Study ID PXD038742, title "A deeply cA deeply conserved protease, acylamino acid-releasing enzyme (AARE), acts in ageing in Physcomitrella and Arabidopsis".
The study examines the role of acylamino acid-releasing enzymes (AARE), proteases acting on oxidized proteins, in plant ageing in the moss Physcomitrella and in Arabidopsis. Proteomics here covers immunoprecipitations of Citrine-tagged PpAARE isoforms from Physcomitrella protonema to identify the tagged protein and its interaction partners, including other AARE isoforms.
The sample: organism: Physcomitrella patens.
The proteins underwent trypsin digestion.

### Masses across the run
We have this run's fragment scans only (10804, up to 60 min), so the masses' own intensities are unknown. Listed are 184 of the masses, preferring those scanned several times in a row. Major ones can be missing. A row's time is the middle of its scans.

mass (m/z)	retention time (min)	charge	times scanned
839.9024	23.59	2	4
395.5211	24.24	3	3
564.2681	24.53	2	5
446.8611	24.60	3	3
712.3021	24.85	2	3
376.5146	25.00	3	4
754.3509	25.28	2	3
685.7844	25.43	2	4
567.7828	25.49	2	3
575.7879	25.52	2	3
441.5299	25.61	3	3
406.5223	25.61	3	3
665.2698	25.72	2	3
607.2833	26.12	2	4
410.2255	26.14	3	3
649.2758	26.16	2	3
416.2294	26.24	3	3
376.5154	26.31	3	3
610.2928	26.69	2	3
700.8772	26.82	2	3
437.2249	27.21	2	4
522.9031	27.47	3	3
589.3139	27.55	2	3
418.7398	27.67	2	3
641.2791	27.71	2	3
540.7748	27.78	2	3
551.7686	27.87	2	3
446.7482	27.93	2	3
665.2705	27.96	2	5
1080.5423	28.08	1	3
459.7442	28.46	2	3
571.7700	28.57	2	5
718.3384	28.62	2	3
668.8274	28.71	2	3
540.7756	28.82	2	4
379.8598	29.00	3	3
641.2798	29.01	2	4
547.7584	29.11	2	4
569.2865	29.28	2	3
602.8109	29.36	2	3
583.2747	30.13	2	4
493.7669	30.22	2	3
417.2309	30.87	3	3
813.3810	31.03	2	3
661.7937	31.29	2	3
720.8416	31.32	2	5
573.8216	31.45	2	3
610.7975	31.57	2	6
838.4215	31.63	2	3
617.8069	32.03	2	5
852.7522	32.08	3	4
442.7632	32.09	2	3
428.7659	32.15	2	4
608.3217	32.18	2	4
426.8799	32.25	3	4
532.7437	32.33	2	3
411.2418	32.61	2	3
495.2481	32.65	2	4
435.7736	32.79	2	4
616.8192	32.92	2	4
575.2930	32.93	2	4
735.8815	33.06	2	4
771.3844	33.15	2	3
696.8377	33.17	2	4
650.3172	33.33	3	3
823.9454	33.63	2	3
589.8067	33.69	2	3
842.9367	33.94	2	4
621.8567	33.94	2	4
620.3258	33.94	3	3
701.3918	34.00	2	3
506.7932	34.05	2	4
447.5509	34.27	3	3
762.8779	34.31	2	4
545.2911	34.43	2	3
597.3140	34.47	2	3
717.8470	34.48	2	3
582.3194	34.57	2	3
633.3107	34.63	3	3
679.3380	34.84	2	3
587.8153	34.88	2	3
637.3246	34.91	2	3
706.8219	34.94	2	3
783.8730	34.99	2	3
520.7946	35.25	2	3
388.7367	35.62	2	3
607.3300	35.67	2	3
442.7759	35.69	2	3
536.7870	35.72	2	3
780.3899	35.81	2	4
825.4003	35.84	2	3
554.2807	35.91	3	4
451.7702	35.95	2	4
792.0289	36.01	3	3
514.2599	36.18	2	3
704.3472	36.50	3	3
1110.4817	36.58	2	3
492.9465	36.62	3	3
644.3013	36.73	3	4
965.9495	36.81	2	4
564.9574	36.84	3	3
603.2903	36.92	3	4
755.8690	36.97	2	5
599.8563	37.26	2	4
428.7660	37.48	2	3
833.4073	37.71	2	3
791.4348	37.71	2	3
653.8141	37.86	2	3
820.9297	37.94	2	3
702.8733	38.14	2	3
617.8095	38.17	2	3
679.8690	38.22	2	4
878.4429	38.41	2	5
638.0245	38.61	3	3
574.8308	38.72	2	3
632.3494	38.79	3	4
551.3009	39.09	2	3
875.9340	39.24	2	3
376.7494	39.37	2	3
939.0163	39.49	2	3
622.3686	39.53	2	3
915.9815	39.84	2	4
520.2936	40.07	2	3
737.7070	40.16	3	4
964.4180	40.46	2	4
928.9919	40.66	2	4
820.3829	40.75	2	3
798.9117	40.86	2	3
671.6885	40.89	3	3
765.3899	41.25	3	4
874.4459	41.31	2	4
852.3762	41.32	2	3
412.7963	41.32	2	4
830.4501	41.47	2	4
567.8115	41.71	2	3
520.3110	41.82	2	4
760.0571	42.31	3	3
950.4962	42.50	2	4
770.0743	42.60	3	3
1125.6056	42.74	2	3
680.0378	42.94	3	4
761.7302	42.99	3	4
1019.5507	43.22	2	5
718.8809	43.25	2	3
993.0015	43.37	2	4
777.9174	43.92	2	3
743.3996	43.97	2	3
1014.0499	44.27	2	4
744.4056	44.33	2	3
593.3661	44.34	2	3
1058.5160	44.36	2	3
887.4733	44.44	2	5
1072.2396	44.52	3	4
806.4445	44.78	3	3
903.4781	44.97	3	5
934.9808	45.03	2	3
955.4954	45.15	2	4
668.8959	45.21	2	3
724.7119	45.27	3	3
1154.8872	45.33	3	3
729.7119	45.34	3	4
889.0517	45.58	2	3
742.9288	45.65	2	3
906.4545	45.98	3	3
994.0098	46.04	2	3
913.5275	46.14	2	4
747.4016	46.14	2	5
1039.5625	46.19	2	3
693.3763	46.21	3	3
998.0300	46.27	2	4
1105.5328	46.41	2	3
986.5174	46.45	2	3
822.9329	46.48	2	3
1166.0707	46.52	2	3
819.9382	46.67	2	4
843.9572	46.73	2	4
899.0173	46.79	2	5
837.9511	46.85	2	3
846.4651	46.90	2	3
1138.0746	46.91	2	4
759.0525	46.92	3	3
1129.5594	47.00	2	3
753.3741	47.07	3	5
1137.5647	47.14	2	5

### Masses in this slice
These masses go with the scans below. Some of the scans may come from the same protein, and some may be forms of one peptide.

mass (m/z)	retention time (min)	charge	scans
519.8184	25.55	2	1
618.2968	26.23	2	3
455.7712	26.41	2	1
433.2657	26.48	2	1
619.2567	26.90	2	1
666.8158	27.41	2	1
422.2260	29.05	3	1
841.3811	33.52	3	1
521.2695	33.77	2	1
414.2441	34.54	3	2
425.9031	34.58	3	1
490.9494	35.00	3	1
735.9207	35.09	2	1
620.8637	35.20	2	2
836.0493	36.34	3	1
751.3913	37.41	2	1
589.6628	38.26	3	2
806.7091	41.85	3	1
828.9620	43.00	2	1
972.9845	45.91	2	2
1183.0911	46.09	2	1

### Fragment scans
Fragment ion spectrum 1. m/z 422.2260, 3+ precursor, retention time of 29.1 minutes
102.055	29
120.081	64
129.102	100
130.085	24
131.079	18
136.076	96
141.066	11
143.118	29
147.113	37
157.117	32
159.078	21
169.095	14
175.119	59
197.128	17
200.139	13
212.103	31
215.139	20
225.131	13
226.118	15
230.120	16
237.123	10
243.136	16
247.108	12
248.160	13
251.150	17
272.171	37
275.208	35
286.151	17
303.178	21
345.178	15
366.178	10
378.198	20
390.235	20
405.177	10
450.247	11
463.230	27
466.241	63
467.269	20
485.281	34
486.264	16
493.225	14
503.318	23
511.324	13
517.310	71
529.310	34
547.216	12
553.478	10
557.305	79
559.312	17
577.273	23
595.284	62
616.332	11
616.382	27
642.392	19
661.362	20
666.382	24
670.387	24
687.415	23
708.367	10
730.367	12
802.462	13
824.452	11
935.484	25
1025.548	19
Fragment annotation: [(102.055, "imm. E"), (136.076, "imm. Y"), (175.119, "y1"), (286.151, "y2-NH3"), (303.178, "y2"), (466.241, "y3"), (486.264, "b4"), (529.310, "a5"), (557.305, "b5"), (577.273, "y4-H2O"), (595.284, "y4"), (642.392, "a6"), (670.387, "b6"), (708.367, "y5")]
Proposed peptides:
1) LRDTALEYQR (confident, 99%)
From: Pre-mRNA-splicing factor SPF27 (LOC112286407, A9SH09, Physcomitrium patens)
Apparently also in the isolation window: EAIEGTYIDKK (3+, m/z 422.89): y1 147.113, y2 275.208, y3 390.235, y4 503.318, y5 666.382, y7 824.452

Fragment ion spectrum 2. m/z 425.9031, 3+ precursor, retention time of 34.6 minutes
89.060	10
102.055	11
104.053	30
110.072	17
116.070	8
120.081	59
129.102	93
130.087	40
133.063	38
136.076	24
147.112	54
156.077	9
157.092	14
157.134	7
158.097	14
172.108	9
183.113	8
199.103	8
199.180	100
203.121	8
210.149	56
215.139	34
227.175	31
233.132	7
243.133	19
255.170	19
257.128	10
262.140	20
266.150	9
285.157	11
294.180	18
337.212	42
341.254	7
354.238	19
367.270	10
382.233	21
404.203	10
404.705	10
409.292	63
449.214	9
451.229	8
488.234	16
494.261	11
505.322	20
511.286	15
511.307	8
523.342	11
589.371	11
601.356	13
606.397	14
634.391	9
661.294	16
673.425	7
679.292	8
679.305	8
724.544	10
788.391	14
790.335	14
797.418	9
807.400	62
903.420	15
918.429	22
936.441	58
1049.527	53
Fragment annotation: [(102.055, "imm. E"), (129.102, "y1-H2O"), (130.087, "y1-NH3"), (136.076, "imm. Y"), (147.112, "y1"), (199.180, "a2"), (227.175, "b2"), (262.140, "y2"), (404.203, "y6++"), (404.705, "y6++ isotope"), (449.214, "internal EYR"), (488.234, "y4"), (807.400, "y6"), (918.429, "y7-H2O"), (936.441, "y7"), (1049.527, "y8")]
Proposed peptides:
1) LLLEYRPEDK (confident, 99%)
From: 60S ribosomal protein L7a (LOC112290213, A9RZI8, Physcomitrium patens)

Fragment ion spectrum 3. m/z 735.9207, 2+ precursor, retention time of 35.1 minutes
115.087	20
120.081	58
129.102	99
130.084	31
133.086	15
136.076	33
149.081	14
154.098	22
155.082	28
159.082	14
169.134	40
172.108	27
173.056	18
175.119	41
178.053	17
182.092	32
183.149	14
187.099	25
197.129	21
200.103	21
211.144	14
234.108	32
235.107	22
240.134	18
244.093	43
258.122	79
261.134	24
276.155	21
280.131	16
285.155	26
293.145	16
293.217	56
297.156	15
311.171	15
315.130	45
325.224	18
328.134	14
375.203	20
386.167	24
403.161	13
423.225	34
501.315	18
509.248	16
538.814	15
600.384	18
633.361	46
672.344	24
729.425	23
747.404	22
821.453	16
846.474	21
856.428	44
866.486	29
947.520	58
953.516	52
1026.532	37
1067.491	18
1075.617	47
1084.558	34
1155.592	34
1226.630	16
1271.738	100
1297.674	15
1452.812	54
Fragment annotation: [(120.081, "imm. F"), (129.102, "y1-H2O"), (130.084, "y1-NH3"), (172.108, "a2"), (182.092, "b2-H2O"), (200.103, "b2"), (276.155, "y2"), (280.131, "b3-NH3"), (297.156, "b3"), (311.171, "internal VNP"), (325.224, "internal PVK"), (423.225, "y3"), (633.361, "y5"), (747.404, "y6"), (821.453, "b8-NH3"), (846.474, "y7"), (947.520, "y8"), (1075.617, "y9"), (1271.738, "y11")]
Proposed peptides:
1) QAPVKTVNPLFEK (confident, 99%)
From: 60S ribosomal protein L7a (LOC112290213, A9RZI8, Physcomitrium patens)

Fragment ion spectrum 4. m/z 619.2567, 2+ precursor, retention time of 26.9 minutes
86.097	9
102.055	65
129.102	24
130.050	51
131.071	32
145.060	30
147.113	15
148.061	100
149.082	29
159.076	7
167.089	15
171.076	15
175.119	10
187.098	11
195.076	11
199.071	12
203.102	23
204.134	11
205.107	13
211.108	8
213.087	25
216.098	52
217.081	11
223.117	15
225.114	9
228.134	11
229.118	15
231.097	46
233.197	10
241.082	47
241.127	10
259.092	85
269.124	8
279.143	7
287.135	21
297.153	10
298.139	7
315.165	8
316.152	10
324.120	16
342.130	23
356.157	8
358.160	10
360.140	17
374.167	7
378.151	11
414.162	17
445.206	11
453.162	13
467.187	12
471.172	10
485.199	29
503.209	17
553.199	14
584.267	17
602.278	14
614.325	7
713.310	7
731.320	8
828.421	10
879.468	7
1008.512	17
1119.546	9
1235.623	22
Fragment annotation: [(102.055, "imm. E"), (130.050, "y1-H2O"), (145.060, "b2"), (148.061, "y1"), (216.098, "b3"), (259.092, "y2-H2O"), (269.124, "b4-H2O"), (287.135, "b4"), (298.139, "internal SEV-H2O"), (316.152, "internal SEV"), (356.157, "b5-H2O"), (358.160, "internal EVE"), (360.140, "y3-H2O"), (374.167, "b5"), (378.151, "y3"), (485.199, "b6-H2O"), (503.209, "b6"), (584.267, "b7-H2O"), (602.278, "b7"), (713.310, "b8-H2O"), (731.320, "b8")]
Proposed peptides:
1) SGAASEVEETEE (confident, 99%)
From: 60S ribosomal protein L29 (LOC112286458, A0A7I4BUH9, Physcomitrium patens)

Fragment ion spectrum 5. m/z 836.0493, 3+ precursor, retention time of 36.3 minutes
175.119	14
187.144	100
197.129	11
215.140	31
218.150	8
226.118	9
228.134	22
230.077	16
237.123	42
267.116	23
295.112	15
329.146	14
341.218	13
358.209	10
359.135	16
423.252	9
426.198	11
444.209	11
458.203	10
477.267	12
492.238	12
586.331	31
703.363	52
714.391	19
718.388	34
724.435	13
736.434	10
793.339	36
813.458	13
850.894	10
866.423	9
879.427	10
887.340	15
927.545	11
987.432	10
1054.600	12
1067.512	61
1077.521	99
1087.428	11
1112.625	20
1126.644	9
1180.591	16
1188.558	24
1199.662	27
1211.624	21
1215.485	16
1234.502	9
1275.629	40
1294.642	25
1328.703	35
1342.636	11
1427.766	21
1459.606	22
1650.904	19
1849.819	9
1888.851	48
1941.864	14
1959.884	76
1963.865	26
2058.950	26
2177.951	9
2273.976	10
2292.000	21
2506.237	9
Fragment annotation: [(187.144, "a2"), (197.129, "b2-H2O"), (215.140, "b2"), (218.150, "y2"), (329.146, "internal NDV"), (358.209, "y4-H2O"), (426.198, "b4-H2O"), (444.209, "b4"), (477.267, "y5"), (703.363, "y7"), (850.894, "y15-H2O++"), (866.423, "y8"), (1077.521, "y10"), (1188.558, "y11-NH3"), (1342.636, "y12"), (1849.819, "y16"), (1963.865, "y17"), (2177.951, "y19"), (2273.976, "y20-H2O"), (2292.000, "y20")]
Proposed peptides:
1) TLNDVNMNDFHQPNYPETSAAK (confident, 99%)
From: Phospholipase D (LOC112287898, A9S9E2, Physcomitrium patens)

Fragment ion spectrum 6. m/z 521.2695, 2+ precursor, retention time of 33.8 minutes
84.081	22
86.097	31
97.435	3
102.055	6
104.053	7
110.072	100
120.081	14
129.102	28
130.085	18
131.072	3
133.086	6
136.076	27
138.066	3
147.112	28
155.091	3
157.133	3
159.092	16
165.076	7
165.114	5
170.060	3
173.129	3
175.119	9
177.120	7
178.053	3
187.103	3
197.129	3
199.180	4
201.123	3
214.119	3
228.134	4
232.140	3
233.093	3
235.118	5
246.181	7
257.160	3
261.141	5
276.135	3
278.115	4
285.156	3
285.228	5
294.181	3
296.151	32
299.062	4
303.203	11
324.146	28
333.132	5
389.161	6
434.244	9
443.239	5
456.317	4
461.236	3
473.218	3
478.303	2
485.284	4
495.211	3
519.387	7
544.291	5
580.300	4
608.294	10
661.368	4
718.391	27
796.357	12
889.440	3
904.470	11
Fragment annotation: [(84.081, "imm. K-NH3"), (86.097, "imm. L/I"), (104.053, "imm. M"), (110.072, "imm. H"), (129.102, "y1-H2O"), (130.085, "y1-NH3"), (147.112, "y1"), (159.092, "imm. W"), (228.134, "internal GGI"), (246.181, "y2"), (285.156, "internal GGGI"), (296.151, "a2"), (303.203, "y3"), (324.146, "b2"), (434.244, "y4"), (495.211, "b5"), (580.300, "a6"), (608.294, "b6"), (661.368, "y7"), (718.391, "y8"), (796.357, "b8"), (904.470, "y9")]
Proposed peptides:
1) HWGGGIMGVK (confident, 99%)
From: 60S ribosomal protein L7a (LOC112290213, A9RZI8, Physcomitrium patens)

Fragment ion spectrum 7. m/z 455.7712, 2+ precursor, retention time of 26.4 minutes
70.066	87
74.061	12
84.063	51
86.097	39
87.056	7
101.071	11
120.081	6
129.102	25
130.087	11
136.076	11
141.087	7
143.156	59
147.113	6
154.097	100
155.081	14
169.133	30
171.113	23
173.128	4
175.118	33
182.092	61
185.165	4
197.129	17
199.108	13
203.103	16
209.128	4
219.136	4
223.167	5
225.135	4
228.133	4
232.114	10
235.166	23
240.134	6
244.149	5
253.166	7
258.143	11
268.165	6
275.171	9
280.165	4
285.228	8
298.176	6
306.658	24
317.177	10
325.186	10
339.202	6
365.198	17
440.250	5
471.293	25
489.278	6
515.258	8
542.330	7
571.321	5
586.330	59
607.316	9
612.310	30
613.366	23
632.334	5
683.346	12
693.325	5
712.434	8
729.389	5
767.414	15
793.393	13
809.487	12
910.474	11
Fragment annotation: [(70.066, "imm. P"), (74.061, "a1"), (101.071, "imm. Q"), (129.102, "y1-H2O"), (130.087, "y1-NH3"), (147.113, "y1"), (171.113, "a2"), (199.108, "b2"), (240.134, "internal AAP"), (258.143, "y2-NH3"), (268.165, "internal PVA"), (275.171, "y2"), (280.165, "b3-H2O"), (298.176, "b3"), (325.186, "internal PVQ"), (339.202, "internal PVAA"), (440.250, "b5"), (471.293, "y4"), (542.330, "y5"), (613.366, "y6"), (712.434, "y7"), (809.487, "y8")]
Proposed peptides:
1) TPVAAPVQK (confident, 99%)
From: 60S ribosomal protein L7a (LOC112290213, A9RZI8, Physcomitrium patens)

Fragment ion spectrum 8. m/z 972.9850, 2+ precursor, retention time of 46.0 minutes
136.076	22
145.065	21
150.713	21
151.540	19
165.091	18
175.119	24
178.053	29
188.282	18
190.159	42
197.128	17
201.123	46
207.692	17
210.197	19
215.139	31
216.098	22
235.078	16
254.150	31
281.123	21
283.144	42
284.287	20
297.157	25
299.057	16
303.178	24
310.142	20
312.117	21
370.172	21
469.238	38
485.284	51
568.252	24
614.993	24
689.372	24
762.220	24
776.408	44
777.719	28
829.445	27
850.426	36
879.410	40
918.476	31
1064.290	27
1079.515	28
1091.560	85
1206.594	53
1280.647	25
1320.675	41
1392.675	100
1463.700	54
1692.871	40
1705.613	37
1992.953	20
Fragment annotation: [(175.119, "y1"), (201.123, "a2"), (254.150, "internal GPV"), (303.178, "y2"), (850.426, "y14-NH3++"), (879.410, "y6"), (1091.560, "y8"), (1206.594, "y9"), (1392.675, "y10"), (1463.700, "y11")]
Proposed peptides:
1) VEGPVAWDVLWNFEQR (probable, 90%)
From: Phospholipase D (LOC112287898, A9S9E2, Physcomitrium patens)

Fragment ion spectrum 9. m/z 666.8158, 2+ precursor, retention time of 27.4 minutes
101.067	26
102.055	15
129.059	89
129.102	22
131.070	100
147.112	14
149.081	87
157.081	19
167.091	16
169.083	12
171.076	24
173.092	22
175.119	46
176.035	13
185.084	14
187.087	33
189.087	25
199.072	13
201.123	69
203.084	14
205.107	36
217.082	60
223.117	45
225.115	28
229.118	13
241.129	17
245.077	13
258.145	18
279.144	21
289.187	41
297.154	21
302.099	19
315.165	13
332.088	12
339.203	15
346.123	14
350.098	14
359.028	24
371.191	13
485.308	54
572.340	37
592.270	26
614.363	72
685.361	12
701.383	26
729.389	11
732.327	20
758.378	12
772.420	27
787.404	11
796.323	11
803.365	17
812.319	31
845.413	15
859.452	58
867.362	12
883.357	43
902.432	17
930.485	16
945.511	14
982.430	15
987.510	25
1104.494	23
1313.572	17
Fragment annotation: [(102.055, "imm. E"), (129.102, "y1-H2O"), (147.112, "y1"), (189.087, "a2"), (199.072, "b2-H2O"), (217.082, "b2"), (258.145, "y2-NH3"), (302.099, "internal DEG"), (339.203, "internal PLQ"), (346.123, "b3"), (485.308, "y4"), (572.340, "y5"), (701.383, "y6"), (772.420, "y7"), (859.452, "y8"), (930.485, "y9"), (987.510, "y10")]
Proposed peptides:
1) TDEGASAESPLQK (confident, 99%)
From: Small ribosomal subunit protein uS15c (LOC112284732, A9TLD1, Physcomitrium patens)

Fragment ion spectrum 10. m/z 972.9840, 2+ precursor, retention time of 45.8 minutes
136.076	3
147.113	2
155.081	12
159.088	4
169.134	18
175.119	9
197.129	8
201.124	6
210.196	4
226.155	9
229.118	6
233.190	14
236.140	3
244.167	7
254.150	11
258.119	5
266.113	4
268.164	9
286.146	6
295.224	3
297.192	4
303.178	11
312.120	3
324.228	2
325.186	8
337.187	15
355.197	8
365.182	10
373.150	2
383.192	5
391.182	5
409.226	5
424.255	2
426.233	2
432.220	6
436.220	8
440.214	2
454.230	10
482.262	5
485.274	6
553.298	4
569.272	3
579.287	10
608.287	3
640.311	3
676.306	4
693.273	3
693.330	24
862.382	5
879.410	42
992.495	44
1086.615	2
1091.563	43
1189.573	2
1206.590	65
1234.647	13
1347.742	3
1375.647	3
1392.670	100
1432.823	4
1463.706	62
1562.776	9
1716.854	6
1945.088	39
Same precursor as scan 8 and at about the same time. The peaks in common include that scan's y1, y2, y6, y8, y9, y10 and y11.
Fragment annotation: [(155.081, "internal GP"), (169.134, "internal PV-CO"), (175.119, "y1"), (197.129, "internal PV"), (201.124, "a2"), (229.118, "b2"), (254.150, "internal GPV"), (268.164, "internal PVA"), (303.178, "y2"), (325.186, "internal GPVA"), (355.197, "a4"), (365.182, "b4-H2O"), (373.150, "internal AWD"), (383.192, "b4"), (432.220, "y3"), (482.262, "b5"), (553.298, "b6"), (569.272, "internal PVAWD"), (579.287, "y4"), (676.306, "y5-NH3"), (693.330, "y5"), (862.382, "y6-NH3"), (879.410, "y6"), (992.495, "y7"), (1091.563, "y8"), (1189.573, "y9-NH3"), (1206.590, "y9"), (1375.647, "y10-NH3"), (1392.670, "y10"), (1463.706, "y11"), (1562.776, "y12"), (1716.854, "y14")]
Proposed peptides:
1) VEGPVAWDVLWNFEQR (confident, 99%)
From: Phospholipase D (LOC112287898, A9S9E2, Physcomitrium patens)

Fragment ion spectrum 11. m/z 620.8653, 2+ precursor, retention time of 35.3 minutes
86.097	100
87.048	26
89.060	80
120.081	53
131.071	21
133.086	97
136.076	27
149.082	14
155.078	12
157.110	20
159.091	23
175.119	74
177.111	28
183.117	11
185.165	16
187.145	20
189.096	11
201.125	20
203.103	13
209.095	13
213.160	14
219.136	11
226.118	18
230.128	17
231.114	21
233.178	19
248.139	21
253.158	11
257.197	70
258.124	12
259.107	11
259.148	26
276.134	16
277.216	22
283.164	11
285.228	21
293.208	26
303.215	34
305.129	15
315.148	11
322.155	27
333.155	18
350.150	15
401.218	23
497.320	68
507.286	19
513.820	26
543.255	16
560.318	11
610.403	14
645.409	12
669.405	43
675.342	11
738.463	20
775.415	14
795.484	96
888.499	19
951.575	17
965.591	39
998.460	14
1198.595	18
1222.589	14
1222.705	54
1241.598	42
Fragment annotation: [(86.097, "imm. L/I"), (120.081, "imm. F"), (157.110, "y1-H2O"), (175.119, "y1"), (248.139, "a2"), (258.124, "b2-H2O"), (259.107, "b2-NH3"), (276.134, "b2"), (303.215, "y2"), (315.148, "b3-H2O"), (333.155, "b3"), (497.320, "y4"), (543.255, "b6-NH3"), (610.403, "y5"), (738.463, "y7"), (795.484, "y8"), (965.591, "y10")]
Proposed peptides:
1) QFGIGGALPPKR (possible, 50%)
2) QFGIGGAIPPKR (unlikely, 35%)
From: 60S ribosomal protein L7a (LOC112290213, A9RZI8, Physcomitrium patens)

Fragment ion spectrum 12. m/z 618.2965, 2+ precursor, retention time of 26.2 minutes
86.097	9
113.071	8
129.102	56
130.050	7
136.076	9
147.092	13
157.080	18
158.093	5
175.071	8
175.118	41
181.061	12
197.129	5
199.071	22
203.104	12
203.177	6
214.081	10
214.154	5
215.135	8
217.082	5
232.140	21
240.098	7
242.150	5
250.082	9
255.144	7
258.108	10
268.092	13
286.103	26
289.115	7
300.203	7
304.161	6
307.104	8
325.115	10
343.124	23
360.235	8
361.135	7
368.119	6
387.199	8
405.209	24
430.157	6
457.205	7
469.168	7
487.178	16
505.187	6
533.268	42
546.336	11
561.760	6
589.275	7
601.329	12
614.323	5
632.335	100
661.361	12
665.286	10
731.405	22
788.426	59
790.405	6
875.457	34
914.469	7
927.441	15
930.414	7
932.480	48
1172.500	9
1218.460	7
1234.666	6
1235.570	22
Fragment annotation: [(86.097, "imm. L/I"), (158.093, "y1-NH3"), (175.118, "y1"), (665.286, "y5")]
Proposed peptides:
1) KAELEC(cam)GWSR (possible, 50%)
From: histidine kinase (LOC112286740, A0A2K1K226, Physcomitrium patens), if the peptide is right

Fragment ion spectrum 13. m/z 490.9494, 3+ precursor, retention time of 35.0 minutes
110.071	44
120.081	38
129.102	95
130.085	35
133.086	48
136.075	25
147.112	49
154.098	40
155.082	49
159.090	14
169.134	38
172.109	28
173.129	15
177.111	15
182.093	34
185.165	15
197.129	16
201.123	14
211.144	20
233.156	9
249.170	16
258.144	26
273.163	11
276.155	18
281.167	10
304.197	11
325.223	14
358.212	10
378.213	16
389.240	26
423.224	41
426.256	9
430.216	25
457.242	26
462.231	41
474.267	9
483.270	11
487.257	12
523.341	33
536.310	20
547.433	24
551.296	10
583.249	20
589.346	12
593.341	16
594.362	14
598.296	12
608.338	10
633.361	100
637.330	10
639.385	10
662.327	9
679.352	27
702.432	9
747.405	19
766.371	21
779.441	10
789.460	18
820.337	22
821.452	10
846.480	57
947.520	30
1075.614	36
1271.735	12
The same neutral mass as scan 3, at another charge and at about the same time. The peaks in common include scan 3's y2, y3, y5, y6, y7, y8, y9 and y11.
Fragment annotation: [(120.081, "imm. F"), (129.102, "y1-H2O"), (130.085, "y1-NH3"), (147.112, "y1"), (172.109, "a2"), (182.093, "b2-H2O"), (258.144, "y2-H2O"), (276.155, "y2"), (325.223, "internal PVK"), (358.212, "internal PLF"), (378.213, "b4-H2O"), (423.224, "y3"), (474.267, "y8++"), (487.257, "internal PLFE"), (536.310, "y4"), (589.346, "b11-H2O++"), (608.338, "b6-NH3"), (633.361, "y5"), (639.385, "internal PVKTVN"), (747.405, "y6"), (821.452, "b8-NH3"), (846.480, "y7"), (947.520, "y8"), (1075.614, "y9"), (1271.735, "y11")]
Proposed peptides:
1) QAPVKTVNPLFEK (confident, 99%)
From: 60S ribosomal protein L7a (LOC112290213, A9RZI8, Physcomitrium patens)

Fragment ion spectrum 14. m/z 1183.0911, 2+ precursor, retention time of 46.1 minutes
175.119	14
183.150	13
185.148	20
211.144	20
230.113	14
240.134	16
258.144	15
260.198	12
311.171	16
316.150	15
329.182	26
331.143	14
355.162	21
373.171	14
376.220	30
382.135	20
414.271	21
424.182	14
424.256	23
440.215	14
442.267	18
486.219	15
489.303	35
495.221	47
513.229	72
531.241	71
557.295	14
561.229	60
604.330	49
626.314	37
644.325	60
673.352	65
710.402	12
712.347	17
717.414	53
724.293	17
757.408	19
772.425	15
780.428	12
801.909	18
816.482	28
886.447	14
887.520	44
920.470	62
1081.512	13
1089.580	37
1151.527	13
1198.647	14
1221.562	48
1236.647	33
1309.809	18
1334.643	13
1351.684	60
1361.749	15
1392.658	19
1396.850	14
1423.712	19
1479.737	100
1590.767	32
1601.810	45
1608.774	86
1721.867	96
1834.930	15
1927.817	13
Fragment annotation: [(230.113, "internal TQ"), (258.144, "y2-NH3"), (316.150, "b3"), (329.182, "internal LGSA"), (355.162, "b4-H2O"), (373.171, "b4"), (376.220, "y3"), (489.303, "y4"), (513.229, "b6-H2O"), (531.241, "b6"), (604.330, "y5"), (626.314, "b7-H2O"), (644.325, "b7"), (717.414, "y6"), (757.408, "b8"), (816.482, "y7"), (886.447, "b9"), (887.520, "y8"), (1089.580, "y10"), (1236.647, "y11"), (1334.643, "y12-NH3"), (1351.684, "y12"), (1479.737, "y14"), (1590.767, "y15-H2O"), (1608.774, "y15"), (1721.867, "y16"), (1834.930, "y17")]
Proposed peptides:
1) SDLGSAIIEGADFSDAVLDLTQK (confident, 99%)
From: Thylakoid lumenal protein TL20.3, chloroplastic (LOC112274597, A0A2K1ISF1, Physcomitrium patens)

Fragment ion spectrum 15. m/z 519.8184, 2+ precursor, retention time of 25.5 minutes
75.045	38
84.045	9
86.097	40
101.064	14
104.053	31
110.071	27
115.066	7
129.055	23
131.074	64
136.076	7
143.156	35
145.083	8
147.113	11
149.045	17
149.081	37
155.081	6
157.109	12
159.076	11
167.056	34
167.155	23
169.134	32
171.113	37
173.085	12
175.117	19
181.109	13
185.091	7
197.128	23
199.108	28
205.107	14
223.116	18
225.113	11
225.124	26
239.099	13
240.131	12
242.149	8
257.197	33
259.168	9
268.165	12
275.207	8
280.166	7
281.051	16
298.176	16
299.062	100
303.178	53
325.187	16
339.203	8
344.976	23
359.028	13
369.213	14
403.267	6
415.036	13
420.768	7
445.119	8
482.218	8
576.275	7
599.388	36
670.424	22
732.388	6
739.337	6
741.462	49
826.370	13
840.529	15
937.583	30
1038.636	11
Compared with scan 7, this peptide measures about 128.09 Da heavier. Recurring here: that scan's b2, b3 and y1. Moved by the same mass: scan 7's y2 to 403.267 (y3 here), y4 to 599.388 (y5 here), y5 to 670.424 (y6 here), y6 to 741.462 (y7 here), y7 to 840.529 (y8 here).
Fragment annotation: [(84.045, "imm. Q-NH3"), (147.113, "y1"), (171.113, "a2"), (199.108, "b2"), (242.149, "internal VAA"), (257.197, "y2-H2O"), (268.165, "internal PVA"), (275.207, "y2"), (280.166, "b3-H2O"), (298.176, "b3"), (325.187, "internal PVQ"), (339.203, "internal PVAA"), (369.213, "b4"), (403.267, "y3"), (420.768, "y8++"), (599.388, "y5"), (670.424, "y6"), (741.462, "y7"), (840.529, "y8"), (937.583, "y9"), (1038.636, "prec")]
Proposed peptides:
1) TPVAAPVQKK (confident, 99%)
From: 60S ribosomal protein L7a (LOC112290213, A9RZI8, Physcomitrium patens)

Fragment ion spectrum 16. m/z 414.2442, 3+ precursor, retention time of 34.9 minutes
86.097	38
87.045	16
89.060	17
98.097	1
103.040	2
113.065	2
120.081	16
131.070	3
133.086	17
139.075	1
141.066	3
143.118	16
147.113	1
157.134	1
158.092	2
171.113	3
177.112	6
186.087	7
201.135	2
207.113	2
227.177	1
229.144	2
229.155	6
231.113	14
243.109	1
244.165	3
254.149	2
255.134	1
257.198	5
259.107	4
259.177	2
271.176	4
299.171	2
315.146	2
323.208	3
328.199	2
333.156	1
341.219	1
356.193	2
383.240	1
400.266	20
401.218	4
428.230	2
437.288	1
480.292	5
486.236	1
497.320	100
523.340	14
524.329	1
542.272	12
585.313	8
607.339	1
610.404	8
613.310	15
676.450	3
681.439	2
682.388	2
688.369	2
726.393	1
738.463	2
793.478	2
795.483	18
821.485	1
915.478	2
Fragment annotation: [(86.097, "imm. L/I"), (120.081, "imm. F"), (143.118, "internal GI-CO"), (158.092, "y1-NH3"), (171.113, "internal GI"), (186.087, "internal GGA"), (259.107, "b2-NH3"), (299.171, "internal IGGA"), (315.146, "b3-H2O"), (323.208, "internal PPK"), (333.156, "b3"), (383.240, "y3-NH3"), (400.266, "y3"), (428.230, "b4-H2O"), (480.292, "y4-NH3"), (486.236, "b5-NH3"), (497.320, "y4"), (542.272, "b6-H2O"), (610.404, "y5"), (613.310, "b7-H2O"), (681.439, "y6"), (726.393, "b8-H2O"), (738.463, "y7"), (795.483, "y8")]
Proposed peptides:
1) QFGIGGALPPKR (possible, 60%)
2) QFGIGGAIPPKR (possible, 40%)
From: 60S ribosomal protein L7a (LOC112290213, A9RZI8, Physcomitrium patens)

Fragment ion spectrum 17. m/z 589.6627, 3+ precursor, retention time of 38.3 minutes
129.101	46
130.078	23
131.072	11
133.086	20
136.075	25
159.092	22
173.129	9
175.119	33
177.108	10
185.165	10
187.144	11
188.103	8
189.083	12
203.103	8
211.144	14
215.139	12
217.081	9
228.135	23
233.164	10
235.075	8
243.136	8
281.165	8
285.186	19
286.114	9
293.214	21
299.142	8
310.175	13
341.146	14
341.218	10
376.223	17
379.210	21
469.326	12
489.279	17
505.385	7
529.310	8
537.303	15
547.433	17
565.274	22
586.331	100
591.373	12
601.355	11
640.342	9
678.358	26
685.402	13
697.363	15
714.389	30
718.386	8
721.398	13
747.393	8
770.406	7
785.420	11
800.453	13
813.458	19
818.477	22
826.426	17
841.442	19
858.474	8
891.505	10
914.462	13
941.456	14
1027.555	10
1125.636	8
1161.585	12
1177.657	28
Fragment annotation: -
Proposed peptides: unassigned

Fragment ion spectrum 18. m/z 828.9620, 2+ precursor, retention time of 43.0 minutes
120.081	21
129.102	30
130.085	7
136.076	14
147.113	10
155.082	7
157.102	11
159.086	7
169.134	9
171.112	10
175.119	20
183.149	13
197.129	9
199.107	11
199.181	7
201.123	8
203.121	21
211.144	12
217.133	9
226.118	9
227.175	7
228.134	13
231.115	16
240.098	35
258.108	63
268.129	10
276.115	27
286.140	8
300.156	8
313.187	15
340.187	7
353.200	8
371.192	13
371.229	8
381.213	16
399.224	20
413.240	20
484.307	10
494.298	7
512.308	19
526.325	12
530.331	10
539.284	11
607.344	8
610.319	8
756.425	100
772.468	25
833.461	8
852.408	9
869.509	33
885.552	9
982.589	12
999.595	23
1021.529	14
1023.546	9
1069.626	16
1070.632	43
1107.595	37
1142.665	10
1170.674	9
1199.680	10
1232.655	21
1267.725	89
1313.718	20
Fragment annotation: [(175.119, "y1"), (203.121, "a2"), (231.115, "b2"), (772.468, "y7"), (885.552, "y8"), (999.595, "y9"), (1070.632, "y10"), (1199.680, "y11"), (1313.718, "y12")]
Proposed peptides:
1) MVLNEANLSNALLVR (confident, 99%)
From: Thylakoid lumenal protein TL20.3, chloroplastic (LOC112274597, A0A2K1ISF1, Physcomitrium patens)
Apparently also in the isolation window: SSTLPTSIIPELGAAAK (2+, m/z 828.46): y1 147.113, y6 530.331, y8 756.425, y9 869.509, y10 982.589, y11 1069.626, y12 1170.674, y13 1267.725

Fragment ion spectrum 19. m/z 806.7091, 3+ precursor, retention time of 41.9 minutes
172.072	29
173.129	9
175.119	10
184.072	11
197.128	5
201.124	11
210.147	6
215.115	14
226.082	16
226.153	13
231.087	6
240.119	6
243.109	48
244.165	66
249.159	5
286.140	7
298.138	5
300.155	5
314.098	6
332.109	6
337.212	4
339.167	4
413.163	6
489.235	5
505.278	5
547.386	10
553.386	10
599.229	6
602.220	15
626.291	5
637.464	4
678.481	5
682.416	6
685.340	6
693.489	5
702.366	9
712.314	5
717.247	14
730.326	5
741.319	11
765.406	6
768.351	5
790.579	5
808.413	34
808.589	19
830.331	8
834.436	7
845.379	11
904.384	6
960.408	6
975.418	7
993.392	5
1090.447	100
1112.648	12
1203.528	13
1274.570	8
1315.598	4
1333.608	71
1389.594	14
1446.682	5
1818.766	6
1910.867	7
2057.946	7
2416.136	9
Fragment annotation: [(172.072, "b2"), (215.115, "a3"), (226.082, "b3-NH3"), (243.109, "b3"), (244.165, "y2"), (286.140, "internal VDA"), (300.155, "internal ALD"), (314.098, "internal DDT-H2O"), (332.109, "internal DDT"), (339.167, "b4-NH3"), (489.235, "internal PYID"), (626.291, "internal PYIDH"), (741.319, "internal PYIDHD"), (768.351, "b8-H2O"), (845.379, "y7"), (960.408, "y8"), (1315.598, "y11-H2O"), (1333.608, "y11"), (1446.682, "y12")]
Proposed peptides:
1) NGALDDTVDALPYIDHDYADPK (probable, 90%)
From: Pre-mRNA-splicing factor SPF27 (LOC112286407, A9SH09, Physcomitrium patens)

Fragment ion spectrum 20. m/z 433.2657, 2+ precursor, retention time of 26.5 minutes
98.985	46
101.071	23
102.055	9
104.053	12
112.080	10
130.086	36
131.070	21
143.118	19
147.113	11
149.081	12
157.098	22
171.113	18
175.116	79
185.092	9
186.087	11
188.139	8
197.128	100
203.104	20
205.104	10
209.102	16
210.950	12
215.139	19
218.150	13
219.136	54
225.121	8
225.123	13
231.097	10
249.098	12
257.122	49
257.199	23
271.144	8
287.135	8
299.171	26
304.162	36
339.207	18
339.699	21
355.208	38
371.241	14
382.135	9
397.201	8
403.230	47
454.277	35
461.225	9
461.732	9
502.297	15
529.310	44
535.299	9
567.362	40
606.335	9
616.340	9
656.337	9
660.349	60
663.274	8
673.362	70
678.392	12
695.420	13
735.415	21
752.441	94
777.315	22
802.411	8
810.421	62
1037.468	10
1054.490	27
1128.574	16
Fragment annotation: [(101.071, "imm. Q"), (130.086, "y1-NH3"), (143.118, "a2"), (147.113, "y1"), (171.113, "b2"), (218.150, "y2"), (299.171, "b3"), (339.699, "y6-NH3++"), (355.208, "y3"), (454.277, "y4"), (567.362, "y5"), (678.392, "y6-NH3"), (695.420, "y6"), (735.415, "y7-NH3"), (752.441, "y7")]
Proposed peptides:
1) LGQIVHAK (confident, 99%)
From: 60S ribosomal protein L7a (LOC112290213, A9RZI8, Physcomitrium patens)

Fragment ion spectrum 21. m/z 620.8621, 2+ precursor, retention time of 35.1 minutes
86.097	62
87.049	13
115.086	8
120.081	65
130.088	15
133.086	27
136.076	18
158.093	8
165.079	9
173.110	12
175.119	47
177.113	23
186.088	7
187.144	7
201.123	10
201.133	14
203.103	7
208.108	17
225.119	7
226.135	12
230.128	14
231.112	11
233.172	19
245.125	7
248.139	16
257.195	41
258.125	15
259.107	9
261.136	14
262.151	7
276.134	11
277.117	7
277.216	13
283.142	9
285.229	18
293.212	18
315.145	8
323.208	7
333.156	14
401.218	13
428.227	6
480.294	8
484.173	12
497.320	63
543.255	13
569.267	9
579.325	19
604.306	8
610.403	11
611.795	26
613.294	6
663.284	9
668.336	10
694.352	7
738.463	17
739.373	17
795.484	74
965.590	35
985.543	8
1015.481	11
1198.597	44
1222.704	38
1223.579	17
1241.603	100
Fragment annotation: [(86.097, "imm. L/I"), (120.081, "imm. F"), (158.093, "y1-NH3"), (175.119, "y1"), (186.088, "internal GGA"), (248.139, "a2"), (258.125, "b2-H2O"), (259.107, "b2-NH3"), (276.134, "b2"), (315.145, "b3-H2O"), (323.208, "internal PPK"), (333.156, "b3"), (428.227, "b4-H2O"), (480.294, "y4-NH3"), (497.320, "y4"), (543.255, "b6-NH3"), (610.403, "y5"), (738.463, "y7"), (795.484, "y8"), (965.590, "y10")]
Proposed peptides:
1) QFGIGGALPPKR (possible, 60%)
2) QFGIGGAIPPKR (possible, 40%)
From: 60S ribosomal protein L7a (LOC112290213, A9RZI8, Physcomitrium patens)

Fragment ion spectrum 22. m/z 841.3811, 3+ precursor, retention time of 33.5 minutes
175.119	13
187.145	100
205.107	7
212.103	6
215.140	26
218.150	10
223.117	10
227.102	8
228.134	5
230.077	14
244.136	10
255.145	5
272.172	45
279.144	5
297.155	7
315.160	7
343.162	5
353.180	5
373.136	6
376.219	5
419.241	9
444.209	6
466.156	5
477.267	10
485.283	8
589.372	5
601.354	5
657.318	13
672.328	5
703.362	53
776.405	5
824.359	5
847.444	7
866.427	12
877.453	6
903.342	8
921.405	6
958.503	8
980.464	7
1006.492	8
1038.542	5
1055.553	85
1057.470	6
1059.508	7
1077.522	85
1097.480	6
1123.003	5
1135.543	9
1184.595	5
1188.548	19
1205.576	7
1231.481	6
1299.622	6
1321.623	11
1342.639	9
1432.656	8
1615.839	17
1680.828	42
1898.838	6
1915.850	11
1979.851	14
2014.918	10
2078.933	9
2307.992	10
Compared with scan 5, this peptide measures about 16.00 Da heavier. The peaks in common include scan 5's b2, b4, y2, y5, y7, y8, y10 and y12. Shifted by that mass: that scan's y17 to 1979.851, y20 to 2307.992.
Fragment annotation: [(187.145, "a2"), (212.103, "internal PN"), (215.140, "b2"), (218.150, "y2"), (227.102, "internal PE"), (228.134, "internal LN"), (230.077, "internal ND"), (343.162, "internal LND"), (376.219, "y4"), (444.209, "b4"), (477.267, "y5"), (657.318, "b6"), (703.362, "y7"), (866.427, "y8"), (980.464, "y9"), (1059.508, "y10-H2O"), (1077.522, "y10"), (1097.480, "y19++"), (1188.548, "y11-NH3"), (1205.576, "y11"), (1342.639, "y12"), (1915.850, "y17-CH4SO"), (1979.851, "y17"), (2014.918, "y18-CH4SO"), (2078.933, "y18"), (2307.992, "y20")]
Proposed peptides:
1) TLNDVNM(ox)NDFHQPNYPETSAAK (confident, 99%)
From: Phospholipase D (LOC112287898, A9S9E2, Physcomitrium patens)

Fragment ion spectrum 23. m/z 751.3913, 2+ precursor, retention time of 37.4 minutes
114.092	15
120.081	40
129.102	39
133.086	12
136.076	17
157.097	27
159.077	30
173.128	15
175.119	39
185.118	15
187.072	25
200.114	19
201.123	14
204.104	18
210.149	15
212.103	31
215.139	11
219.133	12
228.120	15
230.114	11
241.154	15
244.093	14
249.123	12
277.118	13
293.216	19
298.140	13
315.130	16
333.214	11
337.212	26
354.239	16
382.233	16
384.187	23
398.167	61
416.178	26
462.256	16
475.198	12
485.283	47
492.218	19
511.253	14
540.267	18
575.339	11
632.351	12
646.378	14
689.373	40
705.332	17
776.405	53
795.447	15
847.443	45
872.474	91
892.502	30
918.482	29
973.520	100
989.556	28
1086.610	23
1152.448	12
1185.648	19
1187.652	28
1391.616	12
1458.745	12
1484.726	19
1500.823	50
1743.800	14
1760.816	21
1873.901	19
Fragment annotation: [(129.102, "y1-H2O"), (159.077, "a2"), (187.072, "b2"), (298.140, "internal PEA"), (315.130, "b3"), (333.214, "y3"), (398.167, "b4-H2O"), (416.178, "b4"), (462.256, "y4"), (511.253, "b5-H2O"), (540.267, "internal PEALE"), (575.339, "y5"), (646.378, "y6"), (872.474, "y8"), (973.520, "y9"), (1086.610, "y10"), (1187.652, "y11")]
Proposed peptides:
1) DAQTITPEALESVK (confident, 99%)
From: RRM domain-containing protein (LOC112275751, A0A2K1IJD1, Physcomitrium patens)

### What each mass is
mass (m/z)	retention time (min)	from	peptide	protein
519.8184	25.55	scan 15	TPVAAPVQKK	60S ribosomal protein L7a (A9RZI8)
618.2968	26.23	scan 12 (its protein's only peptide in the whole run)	KAELEC(cam)GWSR (only a guess)	histidine kinase (A0A2K1K226), if the peptide is right (rests on one peptide)
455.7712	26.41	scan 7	TPVAAPVQK	60S ribosomal protein L7a (A9RZI8)
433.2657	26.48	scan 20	LGQIVHAK	60S ribosomal protein L7a (A9RZI8)
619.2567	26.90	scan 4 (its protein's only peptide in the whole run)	SGAASEVEETEE	60S ribosomal protein L29 (A0A7I4BUH9) (rests on one peptide)
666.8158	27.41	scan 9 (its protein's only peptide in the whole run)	TDEGASAESPLQK	Small ribosomal subunit protein uS15c (A9TLD1) (rests on one peptide)
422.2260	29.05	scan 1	LRDTALEYQR	Pre-mRNA-splicing factor SPF27 (A9SH09)
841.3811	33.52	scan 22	TLNDVNM(ox)NDFHQPNYPETSAAK	Phospholipase D (A9S9E2)
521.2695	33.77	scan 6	HWGGGIMGVK	60S ribosomal protein L7a (A9RZI8)
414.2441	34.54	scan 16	QFGIGGALPPKR (I or L uncertain)	60S ribosomal protein L7a (A9RZI8)
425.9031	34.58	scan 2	LLLEYRPEDK	60S ribosomal protein L7a (A9RZI8)
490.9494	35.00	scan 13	QAPVKTVNPLFEK	60S ribosomal protein L7a (A9RZI8)
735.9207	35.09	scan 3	QAPVKTVNPLFEK	60S ribosomal protein L7a (A9RZI8)
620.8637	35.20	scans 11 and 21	QFGIGGALPPKR (I or L uncertain)	60S ribosomal protein L7a (A9RZI8)
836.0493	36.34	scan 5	TLNDVNMNDFHQPNYPETSAAK	Phospholipase D (A9S9E2)
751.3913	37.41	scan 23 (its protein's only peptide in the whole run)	DAQTITPEALESVK	RRM domain-containing protein (A0A2K1IJD1) (rests on one peptide)
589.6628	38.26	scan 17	unknown	-
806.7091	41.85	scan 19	NGALDDTVDALPYIDHDYADPK	Pre-mRNA-splicing factor SPF27 (A9SH09)
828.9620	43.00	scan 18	MVLNEANLSNALLVR	Thylakoid lumenal protein TL20.3, chloroplastic (A0A2K1ISF1)
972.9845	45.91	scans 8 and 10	VEGPVAWDVLWNFEQR	Phospholipase D (A9S9E2)
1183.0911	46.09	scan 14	SDLGSAIIEGADFSDAVLDLTQK	Thylakoid lumenal protein TL20.3, chloroplastic (A0A2K1ISF1)

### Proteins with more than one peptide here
- Scans 1 and 19: 2 peptides of Pre-mRNA-splicing factor SPF27 (LOC112286407, A9SH09, Physcomitrium patens). These scans cover residues 25-46 and 170-179 of its 246 residues.
- Scans 2, 3, 6, 7, 11, 13, 15, 16, 20 and 21: 7 peptides of 60S ribosomal protein L7a (LOC112290213, A9RZI8, Physcomitrium patens). These scans cover residues 10-32, 36-47, 96-105, 187-194 and 233-242 of its 263 residues.
- Scans 5, 8, 10 and 22: 2 peptides of Phospholipase D (LOC112287898, A9S9E2, Physcomitrium patens). These scans cover residues 376-397 and 411-426 of its 804 residues.
- Scans 14 and 18: 2 peptides of Thylakoid lumenal protein TL20.3, chloroplastic (LOC112274597, A0A2K1ISF1, Physcomitrium patens). These scans cover residues 183-197 and 203-225 of its 292 residues.